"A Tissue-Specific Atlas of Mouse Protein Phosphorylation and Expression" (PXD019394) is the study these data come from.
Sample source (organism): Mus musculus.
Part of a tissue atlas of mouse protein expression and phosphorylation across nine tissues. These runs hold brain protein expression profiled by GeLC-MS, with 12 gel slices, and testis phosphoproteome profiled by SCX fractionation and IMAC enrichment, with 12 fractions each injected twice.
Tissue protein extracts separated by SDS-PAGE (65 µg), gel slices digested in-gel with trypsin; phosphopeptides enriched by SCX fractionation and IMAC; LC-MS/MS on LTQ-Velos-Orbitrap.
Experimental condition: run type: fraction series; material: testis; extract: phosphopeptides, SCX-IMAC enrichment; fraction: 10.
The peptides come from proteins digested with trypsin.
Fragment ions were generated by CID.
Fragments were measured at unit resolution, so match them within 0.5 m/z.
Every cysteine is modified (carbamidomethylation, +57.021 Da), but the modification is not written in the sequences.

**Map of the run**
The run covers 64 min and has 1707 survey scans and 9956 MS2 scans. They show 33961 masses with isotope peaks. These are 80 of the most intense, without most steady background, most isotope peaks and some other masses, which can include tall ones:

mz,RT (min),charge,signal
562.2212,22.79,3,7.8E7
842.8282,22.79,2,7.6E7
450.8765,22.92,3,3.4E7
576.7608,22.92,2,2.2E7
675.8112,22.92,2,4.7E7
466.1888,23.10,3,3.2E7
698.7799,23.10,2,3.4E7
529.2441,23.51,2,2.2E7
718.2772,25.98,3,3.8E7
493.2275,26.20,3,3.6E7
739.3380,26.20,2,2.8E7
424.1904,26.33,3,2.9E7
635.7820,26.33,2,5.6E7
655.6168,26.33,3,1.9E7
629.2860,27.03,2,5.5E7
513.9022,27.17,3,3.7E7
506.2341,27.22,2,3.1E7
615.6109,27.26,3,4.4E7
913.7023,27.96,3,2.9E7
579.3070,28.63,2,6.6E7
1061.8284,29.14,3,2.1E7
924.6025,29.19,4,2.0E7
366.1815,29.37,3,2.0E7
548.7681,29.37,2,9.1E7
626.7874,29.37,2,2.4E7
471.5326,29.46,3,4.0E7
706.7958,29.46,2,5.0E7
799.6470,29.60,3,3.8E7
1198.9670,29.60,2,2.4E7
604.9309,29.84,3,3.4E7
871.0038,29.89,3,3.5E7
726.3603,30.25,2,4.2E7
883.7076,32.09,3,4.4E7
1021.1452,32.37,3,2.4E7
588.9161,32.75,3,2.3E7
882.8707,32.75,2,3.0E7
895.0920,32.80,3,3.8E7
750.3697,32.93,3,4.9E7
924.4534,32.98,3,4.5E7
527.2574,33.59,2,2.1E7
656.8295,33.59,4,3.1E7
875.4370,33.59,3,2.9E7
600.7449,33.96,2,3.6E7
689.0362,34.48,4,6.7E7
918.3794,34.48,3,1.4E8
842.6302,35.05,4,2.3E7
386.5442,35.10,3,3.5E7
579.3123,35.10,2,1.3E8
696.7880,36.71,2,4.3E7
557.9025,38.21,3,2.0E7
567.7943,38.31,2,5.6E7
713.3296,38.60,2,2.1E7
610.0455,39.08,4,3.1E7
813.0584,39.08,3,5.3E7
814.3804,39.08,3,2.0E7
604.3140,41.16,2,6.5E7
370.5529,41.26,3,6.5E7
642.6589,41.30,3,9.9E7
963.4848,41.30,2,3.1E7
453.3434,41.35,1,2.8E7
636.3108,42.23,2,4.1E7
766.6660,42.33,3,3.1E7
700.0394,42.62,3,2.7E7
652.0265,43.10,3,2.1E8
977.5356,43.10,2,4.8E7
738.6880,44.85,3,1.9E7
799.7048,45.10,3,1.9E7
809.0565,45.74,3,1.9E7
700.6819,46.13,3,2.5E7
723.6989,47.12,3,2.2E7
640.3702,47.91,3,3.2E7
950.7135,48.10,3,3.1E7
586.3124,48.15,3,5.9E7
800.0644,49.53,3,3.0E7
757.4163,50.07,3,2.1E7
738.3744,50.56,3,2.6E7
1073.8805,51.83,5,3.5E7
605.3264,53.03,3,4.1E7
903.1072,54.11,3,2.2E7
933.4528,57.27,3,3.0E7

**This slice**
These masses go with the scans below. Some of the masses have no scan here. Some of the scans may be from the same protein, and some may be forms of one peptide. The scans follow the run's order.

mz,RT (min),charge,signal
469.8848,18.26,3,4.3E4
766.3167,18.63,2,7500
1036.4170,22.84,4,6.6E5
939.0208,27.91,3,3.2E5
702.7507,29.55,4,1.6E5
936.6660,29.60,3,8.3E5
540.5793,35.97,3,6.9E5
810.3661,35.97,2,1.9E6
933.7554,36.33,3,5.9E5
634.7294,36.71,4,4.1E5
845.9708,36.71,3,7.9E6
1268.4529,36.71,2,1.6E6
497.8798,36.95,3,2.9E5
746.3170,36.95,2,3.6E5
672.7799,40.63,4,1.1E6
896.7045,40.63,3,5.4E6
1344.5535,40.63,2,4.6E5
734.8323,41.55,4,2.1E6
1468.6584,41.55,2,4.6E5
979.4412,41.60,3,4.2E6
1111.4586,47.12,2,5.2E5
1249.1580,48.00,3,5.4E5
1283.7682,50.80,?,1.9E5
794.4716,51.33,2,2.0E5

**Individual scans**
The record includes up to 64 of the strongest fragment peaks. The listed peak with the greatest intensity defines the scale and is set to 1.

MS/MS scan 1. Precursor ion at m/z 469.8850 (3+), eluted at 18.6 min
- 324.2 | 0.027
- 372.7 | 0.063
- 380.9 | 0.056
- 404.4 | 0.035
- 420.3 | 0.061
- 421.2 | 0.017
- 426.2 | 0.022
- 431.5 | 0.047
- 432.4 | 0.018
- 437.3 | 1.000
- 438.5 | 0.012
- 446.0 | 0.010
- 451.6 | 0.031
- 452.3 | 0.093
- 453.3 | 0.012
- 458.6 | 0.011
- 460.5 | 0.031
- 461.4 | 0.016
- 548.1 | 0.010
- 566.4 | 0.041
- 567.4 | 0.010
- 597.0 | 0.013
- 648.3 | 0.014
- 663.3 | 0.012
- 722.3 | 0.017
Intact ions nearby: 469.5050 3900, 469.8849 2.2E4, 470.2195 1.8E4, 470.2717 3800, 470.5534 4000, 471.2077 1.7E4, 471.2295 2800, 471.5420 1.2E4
Assigned peaks: 566.4: y5, 380.9: y7 2+, 452.3: y4-NH3, 324.2: b6-H3PO4 2+, 372.7: b7-H3PO4 2+, 437.3: prec-H3PO4 3+, 453.3: y4-NH3 isotope, 567.4: y5 isotope
Rank 1: SQHQS[Phospho]PPPPQPK (prob. 0.80) / S[Phospho]QHQSPPPPQPK (prob. 0.10)
Localization is not certain.
From: Polyadenylate-binding protein-interacting protein 1 (Paip1, F6Y616)

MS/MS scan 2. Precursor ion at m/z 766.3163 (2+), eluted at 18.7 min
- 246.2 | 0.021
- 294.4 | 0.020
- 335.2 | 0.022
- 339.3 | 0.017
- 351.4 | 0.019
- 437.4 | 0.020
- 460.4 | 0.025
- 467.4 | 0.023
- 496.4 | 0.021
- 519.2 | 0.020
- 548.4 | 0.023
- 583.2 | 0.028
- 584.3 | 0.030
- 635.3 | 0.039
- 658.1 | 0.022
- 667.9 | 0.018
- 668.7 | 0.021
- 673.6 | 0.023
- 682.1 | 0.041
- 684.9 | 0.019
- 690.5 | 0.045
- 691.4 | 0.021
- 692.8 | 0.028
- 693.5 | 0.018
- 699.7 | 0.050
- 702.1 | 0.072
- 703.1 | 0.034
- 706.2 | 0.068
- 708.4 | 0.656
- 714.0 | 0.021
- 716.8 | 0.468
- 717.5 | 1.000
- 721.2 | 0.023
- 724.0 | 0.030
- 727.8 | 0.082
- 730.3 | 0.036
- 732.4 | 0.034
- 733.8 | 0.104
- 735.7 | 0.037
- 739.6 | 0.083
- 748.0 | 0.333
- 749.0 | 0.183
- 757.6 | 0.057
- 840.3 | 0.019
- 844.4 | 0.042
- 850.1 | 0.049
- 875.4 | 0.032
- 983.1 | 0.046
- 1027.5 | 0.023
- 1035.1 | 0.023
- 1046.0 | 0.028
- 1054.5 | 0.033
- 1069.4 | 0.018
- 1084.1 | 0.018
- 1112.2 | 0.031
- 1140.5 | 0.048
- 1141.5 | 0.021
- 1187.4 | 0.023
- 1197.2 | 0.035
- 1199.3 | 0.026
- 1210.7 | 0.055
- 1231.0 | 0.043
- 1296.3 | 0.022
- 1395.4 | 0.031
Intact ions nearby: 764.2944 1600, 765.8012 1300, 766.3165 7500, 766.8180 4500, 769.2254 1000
Assigned peaks: no ion series assigned
Rank 1: unknown

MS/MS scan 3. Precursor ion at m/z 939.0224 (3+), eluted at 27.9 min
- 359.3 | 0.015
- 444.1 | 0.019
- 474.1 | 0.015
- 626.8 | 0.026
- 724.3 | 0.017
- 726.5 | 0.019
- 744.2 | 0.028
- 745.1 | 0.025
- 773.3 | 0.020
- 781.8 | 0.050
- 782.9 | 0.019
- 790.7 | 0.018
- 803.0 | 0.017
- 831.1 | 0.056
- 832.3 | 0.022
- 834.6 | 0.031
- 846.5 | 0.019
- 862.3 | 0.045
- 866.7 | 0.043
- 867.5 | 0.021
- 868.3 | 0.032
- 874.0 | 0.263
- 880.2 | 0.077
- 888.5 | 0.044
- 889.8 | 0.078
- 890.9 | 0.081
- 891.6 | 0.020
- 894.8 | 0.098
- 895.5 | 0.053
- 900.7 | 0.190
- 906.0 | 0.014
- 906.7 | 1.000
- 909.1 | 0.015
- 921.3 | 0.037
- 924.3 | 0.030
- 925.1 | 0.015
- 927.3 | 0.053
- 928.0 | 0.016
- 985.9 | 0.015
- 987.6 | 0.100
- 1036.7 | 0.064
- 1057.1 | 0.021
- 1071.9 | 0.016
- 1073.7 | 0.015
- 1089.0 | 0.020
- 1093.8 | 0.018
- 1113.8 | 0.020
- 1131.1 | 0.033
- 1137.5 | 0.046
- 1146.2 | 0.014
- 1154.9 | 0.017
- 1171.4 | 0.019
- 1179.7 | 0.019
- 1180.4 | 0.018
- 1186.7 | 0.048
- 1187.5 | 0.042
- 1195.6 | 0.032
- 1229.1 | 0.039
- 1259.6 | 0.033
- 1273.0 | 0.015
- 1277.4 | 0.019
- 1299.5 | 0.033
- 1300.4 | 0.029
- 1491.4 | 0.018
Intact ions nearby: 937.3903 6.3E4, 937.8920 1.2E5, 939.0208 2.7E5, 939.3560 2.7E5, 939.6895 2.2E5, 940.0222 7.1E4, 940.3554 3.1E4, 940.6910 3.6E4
Assigned peaks: 831.1: y15 2+, 888.5: y16 2+, 1036.7: y18 2+, 1186.7: y21 2+, 744.2: b7, 1229.1: b22 2+, 1195.6: y11-H3PO4, 626.8: y12-H3PO4 2+, 987.6: y18-H3PO4 2+, 1259.6: y23-H3PO4 2+, 1299.5: y23-H2O 2+, 868.3: b17-H3PO4 2+, 906.7: prec-H3PO4 3+
Rank 1: AQEDGQDS[Phospho]EDGPRGGSS[Phospho]EELHDSPR (prob. 0.50) / AQEDGQDS[Phospho]EDGPRGGS[Phospho]SEELHDSPR (prob. 0.45)
Localization is not certain.
From: Hepatoma-derived growth factor-related protein 2 (Hdgfl2, Q3UMU9)

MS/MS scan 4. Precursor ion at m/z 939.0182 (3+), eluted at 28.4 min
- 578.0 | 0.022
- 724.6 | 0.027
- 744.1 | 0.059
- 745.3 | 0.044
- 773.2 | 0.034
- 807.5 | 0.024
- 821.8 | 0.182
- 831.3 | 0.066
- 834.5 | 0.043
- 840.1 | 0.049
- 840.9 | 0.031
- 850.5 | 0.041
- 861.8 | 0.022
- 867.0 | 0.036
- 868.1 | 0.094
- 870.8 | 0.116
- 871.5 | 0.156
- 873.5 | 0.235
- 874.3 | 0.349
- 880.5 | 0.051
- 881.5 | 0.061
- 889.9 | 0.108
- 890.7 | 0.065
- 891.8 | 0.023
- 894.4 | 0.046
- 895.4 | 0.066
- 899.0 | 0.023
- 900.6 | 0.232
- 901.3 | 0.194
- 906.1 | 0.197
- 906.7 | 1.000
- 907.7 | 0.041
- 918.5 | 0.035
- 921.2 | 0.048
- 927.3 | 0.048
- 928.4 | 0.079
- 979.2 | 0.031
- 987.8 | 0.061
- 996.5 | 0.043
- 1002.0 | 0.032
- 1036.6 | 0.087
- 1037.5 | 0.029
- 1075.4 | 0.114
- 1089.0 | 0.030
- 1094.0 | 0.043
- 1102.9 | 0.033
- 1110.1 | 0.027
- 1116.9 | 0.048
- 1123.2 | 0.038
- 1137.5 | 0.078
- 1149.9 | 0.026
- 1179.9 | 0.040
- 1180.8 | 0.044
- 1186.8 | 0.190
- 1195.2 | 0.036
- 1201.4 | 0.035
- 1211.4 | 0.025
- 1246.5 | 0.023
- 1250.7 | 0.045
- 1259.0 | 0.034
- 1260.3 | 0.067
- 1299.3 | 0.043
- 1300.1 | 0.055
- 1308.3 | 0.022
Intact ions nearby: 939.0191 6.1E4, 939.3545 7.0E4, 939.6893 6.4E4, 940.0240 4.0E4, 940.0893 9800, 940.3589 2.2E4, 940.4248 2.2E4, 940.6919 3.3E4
Assigned peaks: 870.8: y15 2+, 928.4: y16 2+, 1036.6: y18 2+, 1186.8: y21 2+, 831.3: b8, 1075.4: b10, 821.8: y15-H3PO4 2+, 868.1: b17-H3PO4 2+, 1179.9: b22-H3PO4 2+, 906.7: prec-H3PO4 3+
Rank 1: AQEDGQDSEDGPRGGS[Phospho]S[Phospho]EELHDSPR (prob. 0.50) / AQEDGQDSEDGPRGGS[Phospho]SEELHDS[Phospho]PR (prob. 0.25) / AQEDGQDSEDGPRGGSS[Phospho]EELHDS[Phospho]PR (prob. 0.20)
Localization is not certain.
From: Hepatoma-derived growth factor-related protein 2 (Hdgfl2, Q3UMU9)

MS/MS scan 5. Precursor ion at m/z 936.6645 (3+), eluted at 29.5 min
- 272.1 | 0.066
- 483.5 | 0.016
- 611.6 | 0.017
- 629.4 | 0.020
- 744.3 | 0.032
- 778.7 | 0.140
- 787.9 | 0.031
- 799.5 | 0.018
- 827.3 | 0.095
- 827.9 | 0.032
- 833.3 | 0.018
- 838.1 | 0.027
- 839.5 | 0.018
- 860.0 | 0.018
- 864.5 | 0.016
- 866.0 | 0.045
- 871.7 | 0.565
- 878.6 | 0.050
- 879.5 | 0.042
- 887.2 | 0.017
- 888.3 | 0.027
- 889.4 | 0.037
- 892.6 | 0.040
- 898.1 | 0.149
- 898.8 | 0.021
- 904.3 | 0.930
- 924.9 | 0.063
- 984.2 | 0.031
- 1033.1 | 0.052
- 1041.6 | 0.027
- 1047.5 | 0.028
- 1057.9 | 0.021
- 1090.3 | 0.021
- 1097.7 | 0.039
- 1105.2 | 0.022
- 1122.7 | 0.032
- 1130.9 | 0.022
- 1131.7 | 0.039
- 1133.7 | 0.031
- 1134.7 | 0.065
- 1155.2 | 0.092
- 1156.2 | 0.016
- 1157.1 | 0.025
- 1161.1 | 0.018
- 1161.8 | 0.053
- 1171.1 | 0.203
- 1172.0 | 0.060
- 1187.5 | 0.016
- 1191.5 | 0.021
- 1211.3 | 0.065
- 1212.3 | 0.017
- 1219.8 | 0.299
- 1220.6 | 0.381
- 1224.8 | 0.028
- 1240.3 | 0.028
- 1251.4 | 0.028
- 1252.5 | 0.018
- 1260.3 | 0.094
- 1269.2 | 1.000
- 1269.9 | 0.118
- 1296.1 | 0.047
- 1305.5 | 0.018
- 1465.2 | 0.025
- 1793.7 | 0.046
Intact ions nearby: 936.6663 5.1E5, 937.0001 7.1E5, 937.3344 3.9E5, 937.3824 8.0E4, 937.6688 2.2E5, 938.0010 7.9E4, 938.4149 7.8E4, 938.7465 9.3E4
Assigned peaks: 272.1: y2, 827.3: y14 2+, 1033.1: y17 2+, 1090.3: y18 2+, 1240.3: y21 2+, 744.3: b7, 1155.2: b10, 1269.2: b22 2+, 778.7: y14-H3PO4 2+, 984.2: y17-H3PO4 2+, 1041.6: y18-H3PO4 2+, 1191.5: y21-H3PO4 2+, 1296.1: y22-H2O 2+, 1219.8: b22-H3PO4 2+, 1260.3: b22-H2O 2+ or b22-NH3 2+, 904.3: prec-H3PO4 3+, 1156.2: b10 isotope
Rank 1: AQEDGQDS[Phospho]EDGPRGGS[Phospho]S[Phospho]EELHDPR (prob. 0.85) / another sequence or form (prob. 0.15)
From: a variant or close relative of Hepatoma-derived growth factor-related protein 2 (Hdgfl2, Q3UMU9)

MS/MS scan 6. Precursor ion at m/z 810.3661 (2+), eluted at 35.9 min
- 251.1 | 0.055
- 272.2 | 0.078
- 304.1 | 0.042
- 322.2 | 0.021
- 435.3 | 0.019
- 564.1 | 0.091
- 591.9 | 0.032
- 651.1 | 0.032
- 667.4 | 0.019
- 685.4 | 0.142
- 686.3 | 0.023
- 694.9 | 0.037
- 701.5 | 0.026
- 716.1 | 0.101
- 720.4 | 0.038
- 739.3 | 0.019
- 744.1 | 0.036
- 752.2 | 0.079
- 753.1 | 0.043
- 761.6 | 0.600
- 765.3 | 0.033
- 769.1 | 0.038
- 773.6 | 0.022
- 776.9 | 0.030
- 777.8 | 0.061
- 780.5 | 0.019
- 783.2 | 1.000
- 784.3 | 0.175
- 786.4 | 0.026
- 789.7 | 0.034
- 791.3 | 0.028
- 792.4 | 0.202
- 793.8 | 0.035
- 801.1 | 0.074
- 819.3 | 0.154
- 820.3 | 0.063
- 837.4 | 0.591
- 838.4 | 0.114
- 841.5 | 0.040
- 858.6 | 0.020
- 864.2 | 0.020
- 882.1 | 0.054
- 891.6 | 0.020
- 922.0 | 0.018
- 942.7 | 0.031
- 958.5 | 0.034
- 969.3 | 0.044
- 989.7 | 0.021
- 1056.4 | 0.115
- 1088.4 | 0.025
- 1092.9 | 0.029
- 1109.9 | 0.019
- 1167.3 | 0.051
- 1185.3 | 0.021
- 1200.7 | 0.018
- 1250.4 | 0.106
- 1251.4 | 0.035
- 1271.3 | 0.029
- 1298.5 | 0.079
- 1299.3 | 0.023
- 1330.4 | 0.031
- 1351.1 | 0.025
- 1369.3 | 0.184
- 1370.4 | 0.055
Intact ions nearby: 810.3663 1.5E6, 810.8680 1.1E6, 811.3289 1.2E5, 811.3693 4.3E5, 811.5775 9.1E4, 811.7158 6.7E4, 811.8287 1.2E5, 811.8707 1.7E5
Assigned peaks: 272.2: y2, 783.2: y6, 969.3: y8, 1056.4: y9, 1298.5: y11, 251.1: b2, 322.2: b3, 435.3: b4, 564.1: b5, 837.4: b8, 765.3: y6-H2O, 958.5: y9-H3PO4, 1167.3: y10-H2O, 304.1: b3-H2O, 720.4: b7-H2O, 819.3: b8-H2O, 1250.4: b12-H3PO4, 685.4: y12 2+ or y6-H3PO4, 761.6: prec-H3PO4 2+, 820.3: b8-H2O isotope, 838.4: b8 isotope, 1251.4: b12-H3PO4 isotope, 1299.3: y11 isotope
Rank 1: HLALESSVPSCS[Phospho]PR (prob. 0.85) / HLALESSVPS[Phospho]CSPR (prob. 0.15)
Localization is not certain.
From: Protein TASOR 2 (Tasor2, Q5DTT3)

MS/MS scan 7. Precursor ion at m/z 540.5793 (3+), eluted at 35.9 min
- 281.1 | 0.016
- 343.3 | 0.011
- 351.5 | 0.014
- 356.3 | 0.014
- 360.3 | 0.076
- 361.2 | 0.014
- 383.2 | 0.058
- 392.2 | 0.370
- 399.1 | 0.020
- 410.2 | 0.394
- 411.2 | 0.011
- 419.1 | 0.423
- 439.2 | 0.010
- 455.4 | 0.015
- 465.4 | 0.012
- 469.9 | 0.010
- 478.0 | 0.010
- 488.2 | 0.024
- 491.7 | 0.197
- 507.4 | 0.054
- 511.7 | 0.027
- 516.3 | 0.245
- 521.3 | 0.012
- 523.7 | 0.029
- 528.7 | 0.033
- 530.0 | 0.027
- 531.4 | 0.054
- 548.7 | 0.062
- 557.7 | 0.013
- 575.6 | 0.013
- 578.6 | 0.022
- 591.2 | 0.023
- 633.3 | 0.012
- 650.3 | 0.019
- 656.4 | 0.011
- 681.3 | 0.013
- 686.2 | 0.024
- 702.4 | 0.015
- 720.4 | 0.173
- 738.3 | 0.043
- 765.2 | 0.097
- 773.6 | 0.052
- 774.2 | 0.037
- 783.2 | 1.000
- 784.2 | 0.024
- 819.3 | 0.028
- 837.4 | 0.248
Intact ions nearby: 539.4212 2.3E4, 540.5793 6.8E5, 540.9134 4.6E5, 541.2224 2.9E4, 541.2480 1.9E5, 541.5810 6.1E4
Assigned peaks: 686.2: y5, 783.2: y6, 392.2: y6 2+, 528.7: y9 2+, 738.3: b7, 837.4: b8, 419.1: b8 2+, 591.2: b11 2+, 765.2: y6-H2O, 720.4: b7-H2O, 410.2: b8-H2O 2+
Rank 1: HLALESSVPSCS[Phospho]PR (prob. 0.90)
From: Protein TASOR 2 (Tasor2, Q5DTT3)

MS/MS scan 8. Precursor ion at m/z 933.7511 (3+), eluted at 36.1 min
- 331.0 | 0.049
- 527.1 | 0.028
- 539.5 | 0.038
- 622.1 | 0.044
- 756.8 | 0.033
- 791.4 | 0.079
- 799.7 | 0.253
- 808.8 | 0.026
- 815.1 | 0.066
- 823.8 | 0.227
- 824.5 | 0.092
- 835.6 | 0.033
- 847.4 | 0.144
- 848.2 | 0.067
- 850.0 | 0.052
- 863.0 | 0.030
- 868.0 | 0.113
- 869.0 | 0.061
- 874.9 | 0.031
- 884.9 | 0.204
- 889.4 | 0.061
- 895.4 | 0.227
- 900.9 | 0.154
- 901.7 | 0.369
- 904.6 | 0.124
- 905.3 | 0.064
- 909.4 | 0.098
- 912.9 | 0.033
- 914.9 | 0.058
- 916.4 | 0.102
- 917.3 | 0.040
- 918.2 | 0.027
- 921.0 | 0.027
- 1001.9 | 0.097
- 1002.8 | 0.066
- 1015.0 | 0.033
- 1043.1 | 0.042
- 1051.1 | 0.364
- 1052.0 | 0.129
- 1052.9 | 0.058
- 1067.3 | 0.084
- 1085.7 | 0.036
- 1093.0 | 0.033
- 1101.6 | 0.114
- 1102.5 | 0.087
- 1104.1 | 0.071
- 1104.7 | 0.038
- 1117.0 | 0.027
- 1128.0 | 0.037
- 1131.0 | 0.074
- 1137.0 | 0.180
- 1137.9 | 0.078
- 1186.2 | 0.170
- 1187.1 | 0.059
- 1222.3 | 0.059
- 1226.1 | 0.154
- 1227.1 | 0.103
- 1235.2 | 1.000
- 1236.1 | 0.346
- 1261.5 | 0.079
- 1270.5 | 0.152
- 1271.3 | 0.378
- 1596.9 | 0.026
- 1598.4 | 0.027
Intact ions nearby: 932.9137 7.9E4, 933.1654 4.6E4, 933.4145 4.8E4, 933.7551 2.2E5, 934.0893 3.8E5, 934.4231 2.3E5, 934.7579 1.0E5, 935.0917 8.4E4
Assigned peaks: 799.7: y13 2+, 1051.1: y17 2+, 1101.6: y18 2+, 1137.0: y19 2+, 1235.2: y21 2+, 823.8: y21 3+, 1270.5: y22 2+, 847.4: y22 3+, 900.9: y23 3+, 331.0: b3, 527.1: b5, 889.4: y15-H3PO4 2+, 1001.9: y17-H3PO4 2+, 1128.0: y19-H2O 2+, 1226.1: y21-H2O 2+, 1261.5: y22-H2O 2+, 1104.7: b11-H3PO4, 905.3: b17-H3PO4 2+, 1186.2: b21-H2O 2+ or y21-H3PO4 2+
Rank 1: VCAPVATPQPT[Phospho]PPCS[Phospho]PSPVREHVR (prob. 0.45) / VCAPVATPQPT[Phospho]PPCSPS[Phospho]PVREHVR (prob. 0.40) / VCAPVATPQPTPPCS[Phospho]PS[Phospho]PVREHVR (prob. 0.05)
Localization is not certain.
From: Protein TALPID3 (Talpid3, E9PV87)

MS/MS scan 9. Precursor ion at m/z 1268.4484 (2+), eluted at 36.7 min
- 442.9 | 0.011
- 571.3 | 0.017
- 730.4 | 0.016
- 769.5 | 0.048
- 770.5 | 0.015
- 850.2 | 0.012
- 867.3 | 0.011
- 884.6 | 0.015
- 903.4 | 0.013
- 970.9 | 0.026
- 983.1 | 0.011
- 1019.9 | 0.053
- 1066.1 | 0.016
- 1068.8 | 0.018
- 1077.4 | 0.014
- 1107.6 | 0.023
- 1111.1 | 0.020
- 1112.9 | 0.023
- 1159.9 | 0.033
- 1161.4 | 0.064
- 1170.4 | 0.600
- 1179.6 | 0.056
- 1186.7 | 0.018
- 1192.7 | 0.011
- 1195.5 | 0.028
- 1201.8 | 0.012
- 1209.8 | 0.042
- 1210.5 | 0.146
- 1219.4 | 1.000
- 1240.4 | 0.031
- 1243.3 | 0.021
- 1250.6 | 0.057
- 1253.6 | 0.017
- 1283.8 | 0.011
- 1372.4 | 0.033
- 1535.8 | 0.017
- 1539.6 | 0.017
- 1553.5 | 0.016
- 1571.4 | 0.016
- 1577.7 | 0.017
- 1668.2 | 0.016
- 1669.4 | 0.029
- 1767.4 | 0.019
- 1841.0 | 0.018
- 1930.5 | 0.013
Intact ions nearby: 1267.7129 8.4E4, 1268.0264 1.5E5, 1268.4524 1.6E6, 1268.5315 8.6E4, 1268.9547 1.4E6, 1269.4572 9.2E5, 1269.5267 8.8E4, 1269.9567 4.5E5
Assigned peaks: 769.5: y5, 1243.3: y9, 1372.4: y10, 1767.4: b14, 1930.5: b15, 1019.9: y16-H3PO4 2+, 1669.4: b14-H3PO4, 1219.4: prec-H3PO4 2+, 770.5: y5 isotope
Rank 1: FHDS[Phospho]EGDDT[Phospho]EETEDYRQFR (prob. 0.90) / FHDS[Phospho]EGDDTEET[Phospho]EDYRQFR (prob. 0.10)
Localization is not certain.
From: Bcl-2-associated transcription factor 1 (Bclaf1, Q8K019)

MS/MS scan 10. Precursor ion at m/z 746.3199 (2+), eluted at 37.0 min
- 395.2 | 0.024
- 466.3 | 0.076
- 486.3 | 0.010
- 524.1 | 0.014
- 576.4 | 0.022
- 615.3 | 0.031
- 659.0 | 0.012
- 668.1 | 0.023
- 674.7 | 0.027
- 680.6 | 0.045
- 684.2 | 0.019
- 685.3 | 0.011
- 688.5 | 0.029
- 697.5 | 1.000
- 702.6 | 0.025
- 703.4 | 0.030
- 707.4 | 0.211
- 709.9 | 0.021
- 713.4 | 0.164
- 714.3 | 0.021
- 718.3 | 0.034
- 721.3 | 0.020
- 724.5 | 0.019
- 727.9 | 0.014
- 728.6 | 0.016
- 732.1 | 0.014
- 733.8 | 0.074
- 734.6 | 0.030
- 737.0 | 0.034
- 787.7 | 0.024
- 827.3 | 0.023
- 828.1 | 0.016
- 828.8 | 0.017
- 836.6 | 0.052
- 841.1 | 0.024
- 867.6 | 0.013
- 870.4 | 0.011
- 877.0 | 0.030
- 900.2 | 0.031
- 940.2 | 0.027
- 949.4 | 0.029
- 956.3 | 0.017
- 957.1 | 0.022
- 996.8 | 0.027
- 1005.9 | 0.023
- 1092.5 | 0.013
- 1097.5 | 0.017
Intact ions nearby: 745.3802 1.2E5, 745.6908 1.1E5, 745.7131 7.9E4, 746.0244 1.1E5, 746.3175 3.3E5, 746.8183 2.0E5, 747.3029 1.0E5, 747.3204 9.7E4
Assigned peaks: 395.2: y3, 615.3: b5, 684.2: b6-H3PO4, 870.4: b7-H3PO4, 940.2: a7, 697.5: prec-H3PO4 2+
Rank 1: SLREES[Phospho]WEYGR (prob. 0.98)
From: Putative RNA-binding protein Luc7-like 1 (Luc7l, Q9CYI4)

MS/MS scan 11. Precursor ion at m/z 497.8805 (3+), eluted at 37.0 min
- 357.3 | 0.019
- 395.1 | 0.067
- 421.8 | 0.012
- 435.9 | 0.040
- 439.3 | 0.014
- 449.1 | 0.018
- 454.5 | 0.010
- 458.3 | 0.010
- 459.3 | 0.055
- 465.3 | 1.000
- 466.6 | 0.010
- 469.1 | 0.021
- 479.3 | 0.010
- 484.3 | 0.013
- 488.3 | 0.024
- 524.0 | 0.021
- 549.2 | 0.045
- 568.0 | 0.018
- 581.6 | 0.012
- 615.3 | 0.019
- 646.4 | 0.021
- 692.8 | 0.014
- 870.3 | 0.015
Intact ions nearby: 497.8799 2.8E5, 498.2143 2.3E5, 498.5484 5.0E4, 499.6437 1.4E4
Assigned peaks: 395.1: y3, 524.0: y4, 646.4: y9 2+, 549.2: b8 2+, 435.9: b7-H3PO4 2+, 465.3: prec-H3PO4 3+
Rank 1: SLREES[Phospho]WEYGR (prob. 0.99)
From: Putative RNA-binding protein Luc7-like 1 (Luc7l, Q9CYI4)

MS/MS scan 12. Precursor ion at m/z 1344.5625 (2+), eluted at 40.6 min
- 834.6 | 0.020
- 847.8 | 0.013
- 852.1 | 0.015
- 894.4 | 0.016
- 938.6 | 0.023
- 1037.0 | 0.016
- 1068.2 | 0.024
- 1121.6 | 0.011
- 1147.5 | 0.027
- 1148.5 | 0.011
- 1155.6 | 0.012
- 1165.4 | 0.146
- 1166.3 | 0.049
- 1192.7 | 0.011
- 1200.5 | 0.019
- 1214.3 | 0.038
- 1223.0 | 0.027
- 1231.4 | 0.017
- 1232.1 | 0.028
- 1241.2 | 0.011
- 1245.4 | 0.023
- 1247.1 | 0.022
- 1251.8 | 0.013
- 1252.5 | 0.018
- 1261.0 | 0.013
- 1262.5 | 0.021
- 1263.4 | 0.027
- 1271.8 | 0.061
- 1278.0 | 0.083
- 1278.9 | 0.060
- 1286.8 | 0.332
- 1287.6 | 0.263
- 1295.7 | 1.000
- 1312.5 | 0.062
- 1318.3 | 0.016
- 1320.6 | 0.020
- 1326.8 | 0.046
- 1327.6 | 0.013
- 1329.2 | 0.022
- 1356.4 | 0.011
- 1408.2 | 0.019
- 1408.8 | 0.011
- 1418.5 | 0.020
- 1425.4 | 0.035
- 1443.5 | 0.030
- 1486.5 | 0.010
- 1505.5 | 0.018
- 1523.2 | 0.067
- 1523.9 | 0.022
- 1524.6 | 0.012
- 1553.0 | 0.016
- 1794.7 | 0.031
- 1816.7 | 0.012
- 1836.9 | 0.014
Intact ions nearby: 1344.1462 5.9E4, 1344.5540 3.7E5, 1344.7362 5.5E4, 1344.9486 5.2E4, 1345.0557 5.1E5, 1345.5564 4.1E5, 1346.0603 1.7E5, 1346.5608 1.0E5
Assigned peaks: 1165.4: y10, 1794.7: y15, 1147.5: y10-H2O, 1262.5: y11-H2O, 1263.4: y11-NH3, 1425.4: b12-H3PO4, 1295.7: prec-H3PO4 2+, 1166.3: y10 isotope
Rank 1: S[Phospho]QEEPKDTFEHDPSESIDEFNK (prob. 0.85) / another sequence or form (prob. 0.15)
From: Bcl-2-associated transcription factor 1 (Bclaf1, Q8K019)

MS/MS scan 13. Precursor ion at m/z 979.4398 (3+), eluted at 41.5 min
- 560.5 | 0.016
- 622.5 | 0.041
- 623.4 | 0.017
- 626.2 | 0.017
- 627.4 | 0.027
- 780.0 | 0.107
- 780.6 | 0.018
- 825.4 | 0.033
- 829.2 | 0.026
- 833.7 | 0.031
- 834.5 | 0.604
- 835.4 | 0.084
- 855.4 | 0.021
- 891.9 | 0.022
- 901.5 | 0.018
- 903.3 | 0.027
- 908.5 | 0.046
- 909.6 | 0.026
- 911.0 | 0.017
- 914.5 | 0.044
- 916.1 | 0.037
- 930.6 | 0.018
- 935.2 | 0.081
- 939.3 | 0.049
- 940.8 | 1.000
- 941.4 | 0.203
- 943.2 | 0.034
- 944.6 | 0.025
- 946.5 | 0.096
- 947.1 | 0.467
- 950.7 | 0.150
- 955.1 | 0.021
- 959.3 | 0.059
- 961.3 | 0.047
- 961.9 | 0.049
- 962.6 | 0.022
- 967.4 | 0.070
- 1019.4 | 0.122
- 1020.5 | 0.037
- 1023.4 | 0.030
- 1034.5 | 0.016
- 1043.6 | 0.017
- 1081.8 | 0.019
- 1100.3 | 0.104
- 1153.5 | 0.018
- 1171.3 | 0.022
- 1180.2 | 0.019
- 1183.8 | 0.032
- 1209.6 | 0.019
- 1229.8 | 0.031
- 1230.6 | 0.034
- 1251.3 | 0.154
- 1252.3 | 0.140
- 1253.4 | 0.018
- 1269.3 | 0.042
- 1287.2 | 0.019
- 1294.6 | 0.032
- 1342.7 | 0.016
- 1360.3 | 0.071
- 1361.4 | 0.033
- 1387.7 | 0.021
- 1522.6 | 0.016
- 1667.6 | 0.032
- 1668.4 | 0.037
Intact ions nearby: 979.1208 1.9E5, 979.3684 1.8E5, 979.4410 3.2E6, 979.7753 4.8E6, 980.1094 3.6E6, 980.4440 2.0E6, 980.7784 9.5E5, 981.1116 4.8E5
Assigned peaks: 1019.4: y10, 1360.3: y13, 1667.6: y16, 834.5: y16 2+, 1100.3: y21 2+, 1269.3: b10, 959.3: b16 2+, 825.4: y16-H2O 2+, 961.3: b8-H3PO4, 1171.3: b10-H3PO4, 1251.3: b10-H2O, 780.0: b13-H2O 2+, 950.7: b16-NH3 2+ or b16-H2O 2+, 947.1: prec-H3PO4 3+, 1020.5: y10 isotope, 1252.3: b10-H2O isotope, 1361.4: y13 isotope, 1668.4: y16 isotope
Rank 1: ERERS[Phospho]PGS[Phospho]PLPPLPEDGEGSEVINSK (prob. 0.99)
From: Protein lin-37 homolog (Lin37, Q9D8N6)

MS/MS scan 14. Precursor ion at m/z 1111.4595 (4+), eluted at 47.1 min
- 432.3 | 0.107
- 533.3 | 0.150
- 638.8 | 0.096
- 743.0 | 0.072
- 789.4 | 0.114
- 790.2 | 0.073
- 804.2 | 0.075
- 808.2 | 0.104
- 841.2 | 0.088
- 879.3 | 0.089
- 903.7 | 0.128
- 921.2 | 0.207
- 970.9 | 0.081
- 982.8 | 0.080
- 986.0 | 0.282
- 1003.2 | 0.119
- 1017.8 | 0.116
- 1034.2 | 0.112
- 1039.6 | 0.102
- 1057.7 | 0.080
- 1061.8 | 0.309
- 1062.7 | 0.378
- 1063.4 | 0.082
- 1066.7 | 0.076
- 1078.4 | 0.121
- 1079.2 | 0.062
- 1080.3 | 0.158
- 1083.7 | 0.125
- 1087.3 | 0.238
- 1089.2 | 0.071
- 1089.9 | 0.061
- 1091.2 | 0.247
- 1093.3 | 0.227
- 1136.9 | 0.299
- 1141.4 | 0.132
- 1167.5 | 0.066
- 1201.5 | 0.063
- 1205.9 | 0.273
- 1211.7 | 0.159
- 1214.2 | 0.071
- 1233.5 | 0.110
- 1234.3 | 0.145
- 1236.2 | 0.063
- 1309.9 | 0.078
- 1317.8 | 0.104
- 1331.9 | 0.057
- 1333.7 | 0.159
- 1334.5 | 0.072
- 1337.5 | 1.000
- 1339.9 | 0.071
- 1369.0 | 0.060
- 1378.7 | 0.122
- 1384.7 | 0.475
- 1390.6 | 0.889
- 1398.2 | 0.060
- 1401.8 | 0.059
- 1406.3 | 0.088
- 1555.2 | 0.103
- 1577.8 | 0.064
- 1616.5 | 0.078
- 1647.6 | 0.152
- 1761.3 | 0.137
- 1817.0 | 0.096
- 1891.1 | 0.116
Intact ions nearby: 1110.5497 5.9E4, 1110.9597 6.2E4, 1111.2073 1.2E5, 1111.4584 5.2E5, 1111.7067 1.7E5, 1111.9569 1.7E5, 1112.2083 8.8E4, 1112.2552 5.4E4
Assigned peaks: 432.3: y3, 533.3: y4, 808.2: y6, 638.8: y10 2+, 1333.7: y11, 1390.6: y12, 1317.8: b22 2+, 879.3: b22 3+, 1398.2: b23 2+, 1647.6: b28 2+, 1337.5: b34 3+, 1384.7: b35-H2O 3+, 921.2: y7 or b16 2+, 1017.8: b25 3+ or y17 2+, 1034.2: y8 or b18-NH3 2+, 1334.5: y11 isotope
Rank 1: KGEEEVTAVDGY[Phospho]ETDHQDYCEVCQQGGEIILCDTCPR picked at isotope +2 (prob. 0.45) / KGEEEVTAVDGYETDHQDY[Phospho]CEVCQQGGEIILCDTCPR picked at isotope +2 (prob. 0.25) / KGEEEVT[Phospho]AVDGYETDHQDYCEVCQQGGEIILCDTCPR picked at isotope +2 (prob. 0.10) / KGEEEVTAVDGYET[Phospho]DHQDYCEVCQQGGEIILCDTCPR picked at isotope +2 (prob. 0.10)
Localization is not certain.
From: Chromodomain-helicase-DNA-binding protein 4 (Chd4, Q6PDQ2)

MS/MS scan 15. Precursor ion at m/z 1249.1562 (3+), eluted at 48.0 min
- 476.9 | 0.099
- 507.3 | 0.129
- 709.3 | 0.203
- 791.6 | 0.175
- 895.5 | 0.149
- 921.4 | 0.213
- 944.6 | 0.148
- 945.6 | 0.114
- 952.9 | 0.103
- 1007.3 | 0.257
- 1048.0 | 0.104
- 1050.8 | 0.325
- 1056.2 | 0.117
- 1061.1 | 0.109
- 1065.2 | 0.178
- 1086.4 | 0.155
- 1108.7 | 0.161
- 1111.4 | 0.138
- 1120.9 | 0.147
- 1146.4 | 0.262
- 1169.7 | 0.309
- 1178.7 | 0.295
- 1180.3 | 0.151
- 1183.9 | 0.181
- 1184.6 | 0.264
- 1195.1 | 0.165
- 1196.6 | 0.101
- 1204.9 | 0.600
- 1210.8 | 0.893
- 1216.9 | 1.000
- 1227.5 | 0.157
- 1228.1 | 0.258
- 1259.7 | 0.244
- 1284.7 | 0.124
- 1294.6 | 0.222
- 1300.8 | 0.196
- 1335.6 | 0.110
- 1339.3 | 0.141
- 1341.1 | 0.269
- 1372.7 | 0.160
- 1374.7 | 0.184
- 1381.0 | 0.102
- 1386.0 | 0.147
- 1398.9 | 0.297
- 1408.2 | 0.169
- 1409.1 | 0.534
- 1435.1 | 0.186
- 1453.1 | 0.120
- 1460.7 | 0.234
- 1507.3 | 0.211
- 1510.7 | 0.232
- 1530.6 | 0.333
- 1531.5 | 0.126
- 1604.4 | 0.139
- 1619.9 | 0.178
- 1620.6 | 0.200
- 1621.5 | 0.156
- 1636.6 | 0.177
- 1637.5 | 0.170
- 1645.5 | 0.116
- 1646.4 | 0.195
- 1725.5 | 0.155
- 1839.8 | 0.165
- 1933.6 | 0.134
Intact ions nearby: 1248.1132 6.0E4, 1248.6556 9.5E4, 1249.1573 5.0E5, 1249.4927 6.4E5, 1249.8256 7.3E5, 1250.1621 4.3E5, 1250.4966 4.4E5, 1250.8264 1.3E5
Assigned peaks: 507.3: y5, 709.3: y7, 895.5: y9, 1259.7: y12, 1372.7: y13, 1530.6: y15, 1381.0: y25 2+, 1604.4: y29 2+, 1050.8: b17 2+, 1108.7: b18 2+, 1086.4: y20-H2O 2+, 944.6: b16-H3PO4 2+, 1195.1: b21-H3PO4 2+, 1335.6: b23-H2O 2+, 1460.7: b25-H2O 2+, 1216.9: prec-H3PO4 3+, 1531.5: y15 isotope
Rank 1: KRS[Phospho]SSEDDDLDVES[Phospho]DFDDASINSYSVSDGSTSR (prob. 0.15) / KRSS[Phospho]SEDDDLDVES[Phospho]DFDDASINSYSVSDGSTSR (prob. 0.15) / KRSSS[Phospho]EDDDLDVES[Phospho]DFDDASINSYSVSDGSTSR (prob. 0.15) / KRS[Phospho]SS[Phospho]EDDDLDVESDFDDASINSYSVSDGSTSR (prob. 0.10) / another sequence or form (prob. 0.45)
Localization is not certain.
From: Chromodomain-helicase-DNA-binding protein 4 (Chd4, Q6PDQ2), if the peptide is right

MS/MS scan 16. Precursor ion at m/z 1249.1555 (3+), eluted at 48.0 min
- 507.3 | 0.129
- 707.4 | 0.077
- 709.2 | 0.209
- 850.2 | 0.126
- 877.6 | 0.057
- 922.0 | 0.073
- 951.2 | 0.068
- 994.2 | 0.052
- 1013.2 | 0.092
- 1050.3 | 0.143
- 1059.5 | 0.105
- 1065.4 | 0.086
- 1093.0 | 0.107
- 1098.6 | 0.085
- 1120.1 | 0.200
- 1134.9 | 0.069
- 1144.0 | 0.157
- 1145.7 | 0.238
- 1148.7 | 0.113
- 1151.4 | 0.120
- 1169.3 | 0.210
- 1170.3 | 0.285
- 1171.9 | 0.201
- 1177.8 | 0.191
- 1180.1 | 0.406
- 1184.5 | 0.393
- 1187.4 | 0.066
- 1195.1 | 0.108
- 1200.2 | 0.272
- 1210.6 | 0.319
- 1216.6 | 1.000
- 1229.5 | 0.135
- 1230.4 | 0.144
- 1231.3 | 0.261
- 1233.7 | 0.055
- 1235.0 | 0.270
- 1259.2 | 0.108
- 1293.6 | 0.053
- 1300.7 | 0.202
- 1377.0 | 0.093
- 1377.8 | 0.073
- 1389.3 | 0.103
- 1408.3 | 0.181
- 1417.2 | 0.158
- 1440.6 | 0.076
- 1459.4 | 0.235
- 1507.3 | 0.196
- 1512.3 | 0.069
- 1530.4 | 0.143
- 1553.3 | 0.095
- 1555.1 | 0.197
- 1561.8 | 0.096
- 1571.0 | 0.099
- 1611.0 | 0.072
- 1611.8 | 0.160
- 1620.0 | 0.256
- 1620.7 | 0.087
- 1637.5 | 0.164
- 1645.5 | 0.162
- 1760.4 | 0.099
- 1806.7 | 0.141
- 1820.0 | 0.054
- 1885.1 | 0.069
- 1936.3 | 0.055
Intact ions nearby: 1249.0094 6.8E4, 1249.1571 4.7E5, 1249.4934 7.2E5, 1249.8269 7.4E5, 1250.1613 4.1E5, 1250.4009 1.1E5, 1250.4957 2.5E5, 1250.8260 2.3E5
Assigned peaks: 709.2: y7, 1259.2: y12, 1459.4: y14, 1530.4: y15, 1645.5: y16, 1120.1: y21 2+, 1169.3: y22 2+, 1180.1: b9, 1408.3: b11, 1507.3: b12, 1144.0: b19 2+, 1187.4: b20 2+, 1300.7: b22 2+, 951.2: b24 3+, 1013.2: b26 3+, 1620.0: b28 2+, 1555.1: y29-H3PO4 2+, 1059.5: b18-H3PO4 2+, 1134.9: b19-H2O 2+, 1235.0: b21-H2O 2+, 1377.0: b24-H3PO4 2+, 1571.0: b28-H3PO4 2+, 1611.0: b28-H2O 2+, 922.0: a7, 1195.1: b10-H3PO4 or b21-H3PO4 2+, 1760.4: y17 or y32-H3PO4 2+, 1216.6: prec-H3PO4 3+
Rank 1: KRSS[Phospho]S[Phospho]EDDDLDVESDFDDASINSYSVSDGSTSR (prob. 0.20) / KRS[Phospho]SS[Phospho]EDDDLDVESDFDDASINSYSVSDGSTSR (prob. 0.20) / KRS[Phospho]S[Phospho]SEDDDLDVESDFDDASINSYSVSDGSTSR (prob. 0.20) / KRS[Phospho]SSEDDDLDVES[Phospho]DFDDASINSYSVSDGSTSR (prob. 0.10) / another sequence or form (prob. 0.30)
Localization is not certain.
From: Chromodomain-helicase-DNA-binding protein 4 (Chd4, Q6PDQ2), if the peptide is right

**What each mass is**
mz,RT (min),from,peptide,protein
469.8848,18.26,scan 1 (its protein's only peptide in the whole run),SQHQS[Phospho]PPPPQPK (site uncertain),Paip1 (rests on one peptide)
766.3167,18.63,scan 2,no label,-
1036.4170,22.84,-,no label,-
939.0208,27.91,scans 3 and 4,AQEDGQDSEDGPRGGS[Phospho]S[Phospho]EELHDSPR (site uncertain),Hdgfl2
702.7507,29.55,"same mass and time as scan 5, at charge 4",AQEDGQDS[Phospho]EDGPRGGS[Phospho]S[Phospho]EELHDPR,a variant or close relative of Hdgfl2
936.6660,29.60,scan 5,AQEDGQDS[Phospho]EDGPRGGS[Phospho]S[Phospho]EELHDPR,a variant or close relative of Hdgfl2
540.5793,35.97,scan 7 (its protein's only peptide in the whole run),HLALESSVPSCS[Phospho]PR,Tasor2 (rests on one peptide)
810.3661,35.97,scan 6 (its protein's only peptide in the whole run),HLALESSVPSCS[Phospho]PR (site uncertain),Tasor2 (rests on one peptide)
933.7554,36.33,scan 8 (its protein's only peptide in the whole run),VCAPVATPQPT[Phospho]PPCS[Phospho]PSPVREHVR (site uncertain),Talpid3 (rests on one peptide)
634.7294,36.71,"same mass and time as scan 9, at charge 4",FHDS[Phospho]EGDDT[Phospho]EETEDYRQFR (site uncertain),Bclaf1
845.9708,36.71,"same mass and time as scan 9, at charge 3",FHDS[Phospho]EGDDT[Phospho]EETEDYRQFR (site uncertain),Bclaf1
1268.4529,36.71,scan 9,FHDS[Phospho]EGDDT[Phospho]EETEDYRQFR (site uncertain),Bclaf1
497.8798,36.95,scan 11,SLREES[Phospho]WEYGR,Luc7l
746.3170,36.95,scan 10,SLREES[Phospho]WEYGR,Luc7l
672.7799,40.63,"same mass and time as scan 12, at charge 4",S[Phospho]QEEPKDTFEHDPSESIDEFNK,Bclaf1
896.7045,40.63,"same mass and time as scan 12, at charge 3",S[Phospho]QEEPKDTFEHDPSESIDEFNK,Bclaf1
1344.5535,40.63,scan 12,S[Phospho]QEEPKDTFEHDPSESIDEFNK,Bclaf1
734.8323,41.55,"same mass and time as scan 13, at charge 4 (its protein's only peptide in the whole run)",ERERS[Phospho]PGS[Phospho]PLPPLPEDGEGSEVINSK,Lin37 (rests on one peptide)
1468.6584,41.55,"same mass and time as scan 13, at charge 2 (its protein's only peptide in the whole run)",ERERS[Phospho]PGS[Phospho]PLPPLPEDGEGSEVINSK,Lin37 (rests on one peptide)
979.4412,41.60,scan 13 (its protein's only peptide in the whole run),ERERS[Phospho]PGS[Phospho]PLPPLPEDGEGSEVINSK,Lin37 (rests on one peptide)
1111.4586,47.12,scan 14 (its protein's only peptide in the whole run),KGEEEVTAVDGY[Phospho]ETDHQDYCEVCQQGGEIILCDTCPR picked at isotope +2 (site uncertain),Chd4 (rests on one peptide)
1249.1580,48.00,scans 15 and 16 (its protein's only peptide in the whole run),KRSS[Phospho]S[Phospho]EDDDLDVESDFDDASINSYSVSDGSTSR (only a guess),"Chd4, if the peptide is right (rests on one peptide)"
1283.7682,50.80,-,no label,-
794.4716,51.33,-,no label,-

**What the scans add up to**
- Scans 3, 4 and 5: 2 peptides of Hepatoma-derived growth factor-related protein 2 (Hdgfl2, Q3UMU9) or of its close relatives.
- Scans 9 and 12: 2 peptides of Bcl-2-associated transcription factor 1 (Bclaf1, Q8K019). These scans cover residues 183-204 and 392-410 of its 919 residues.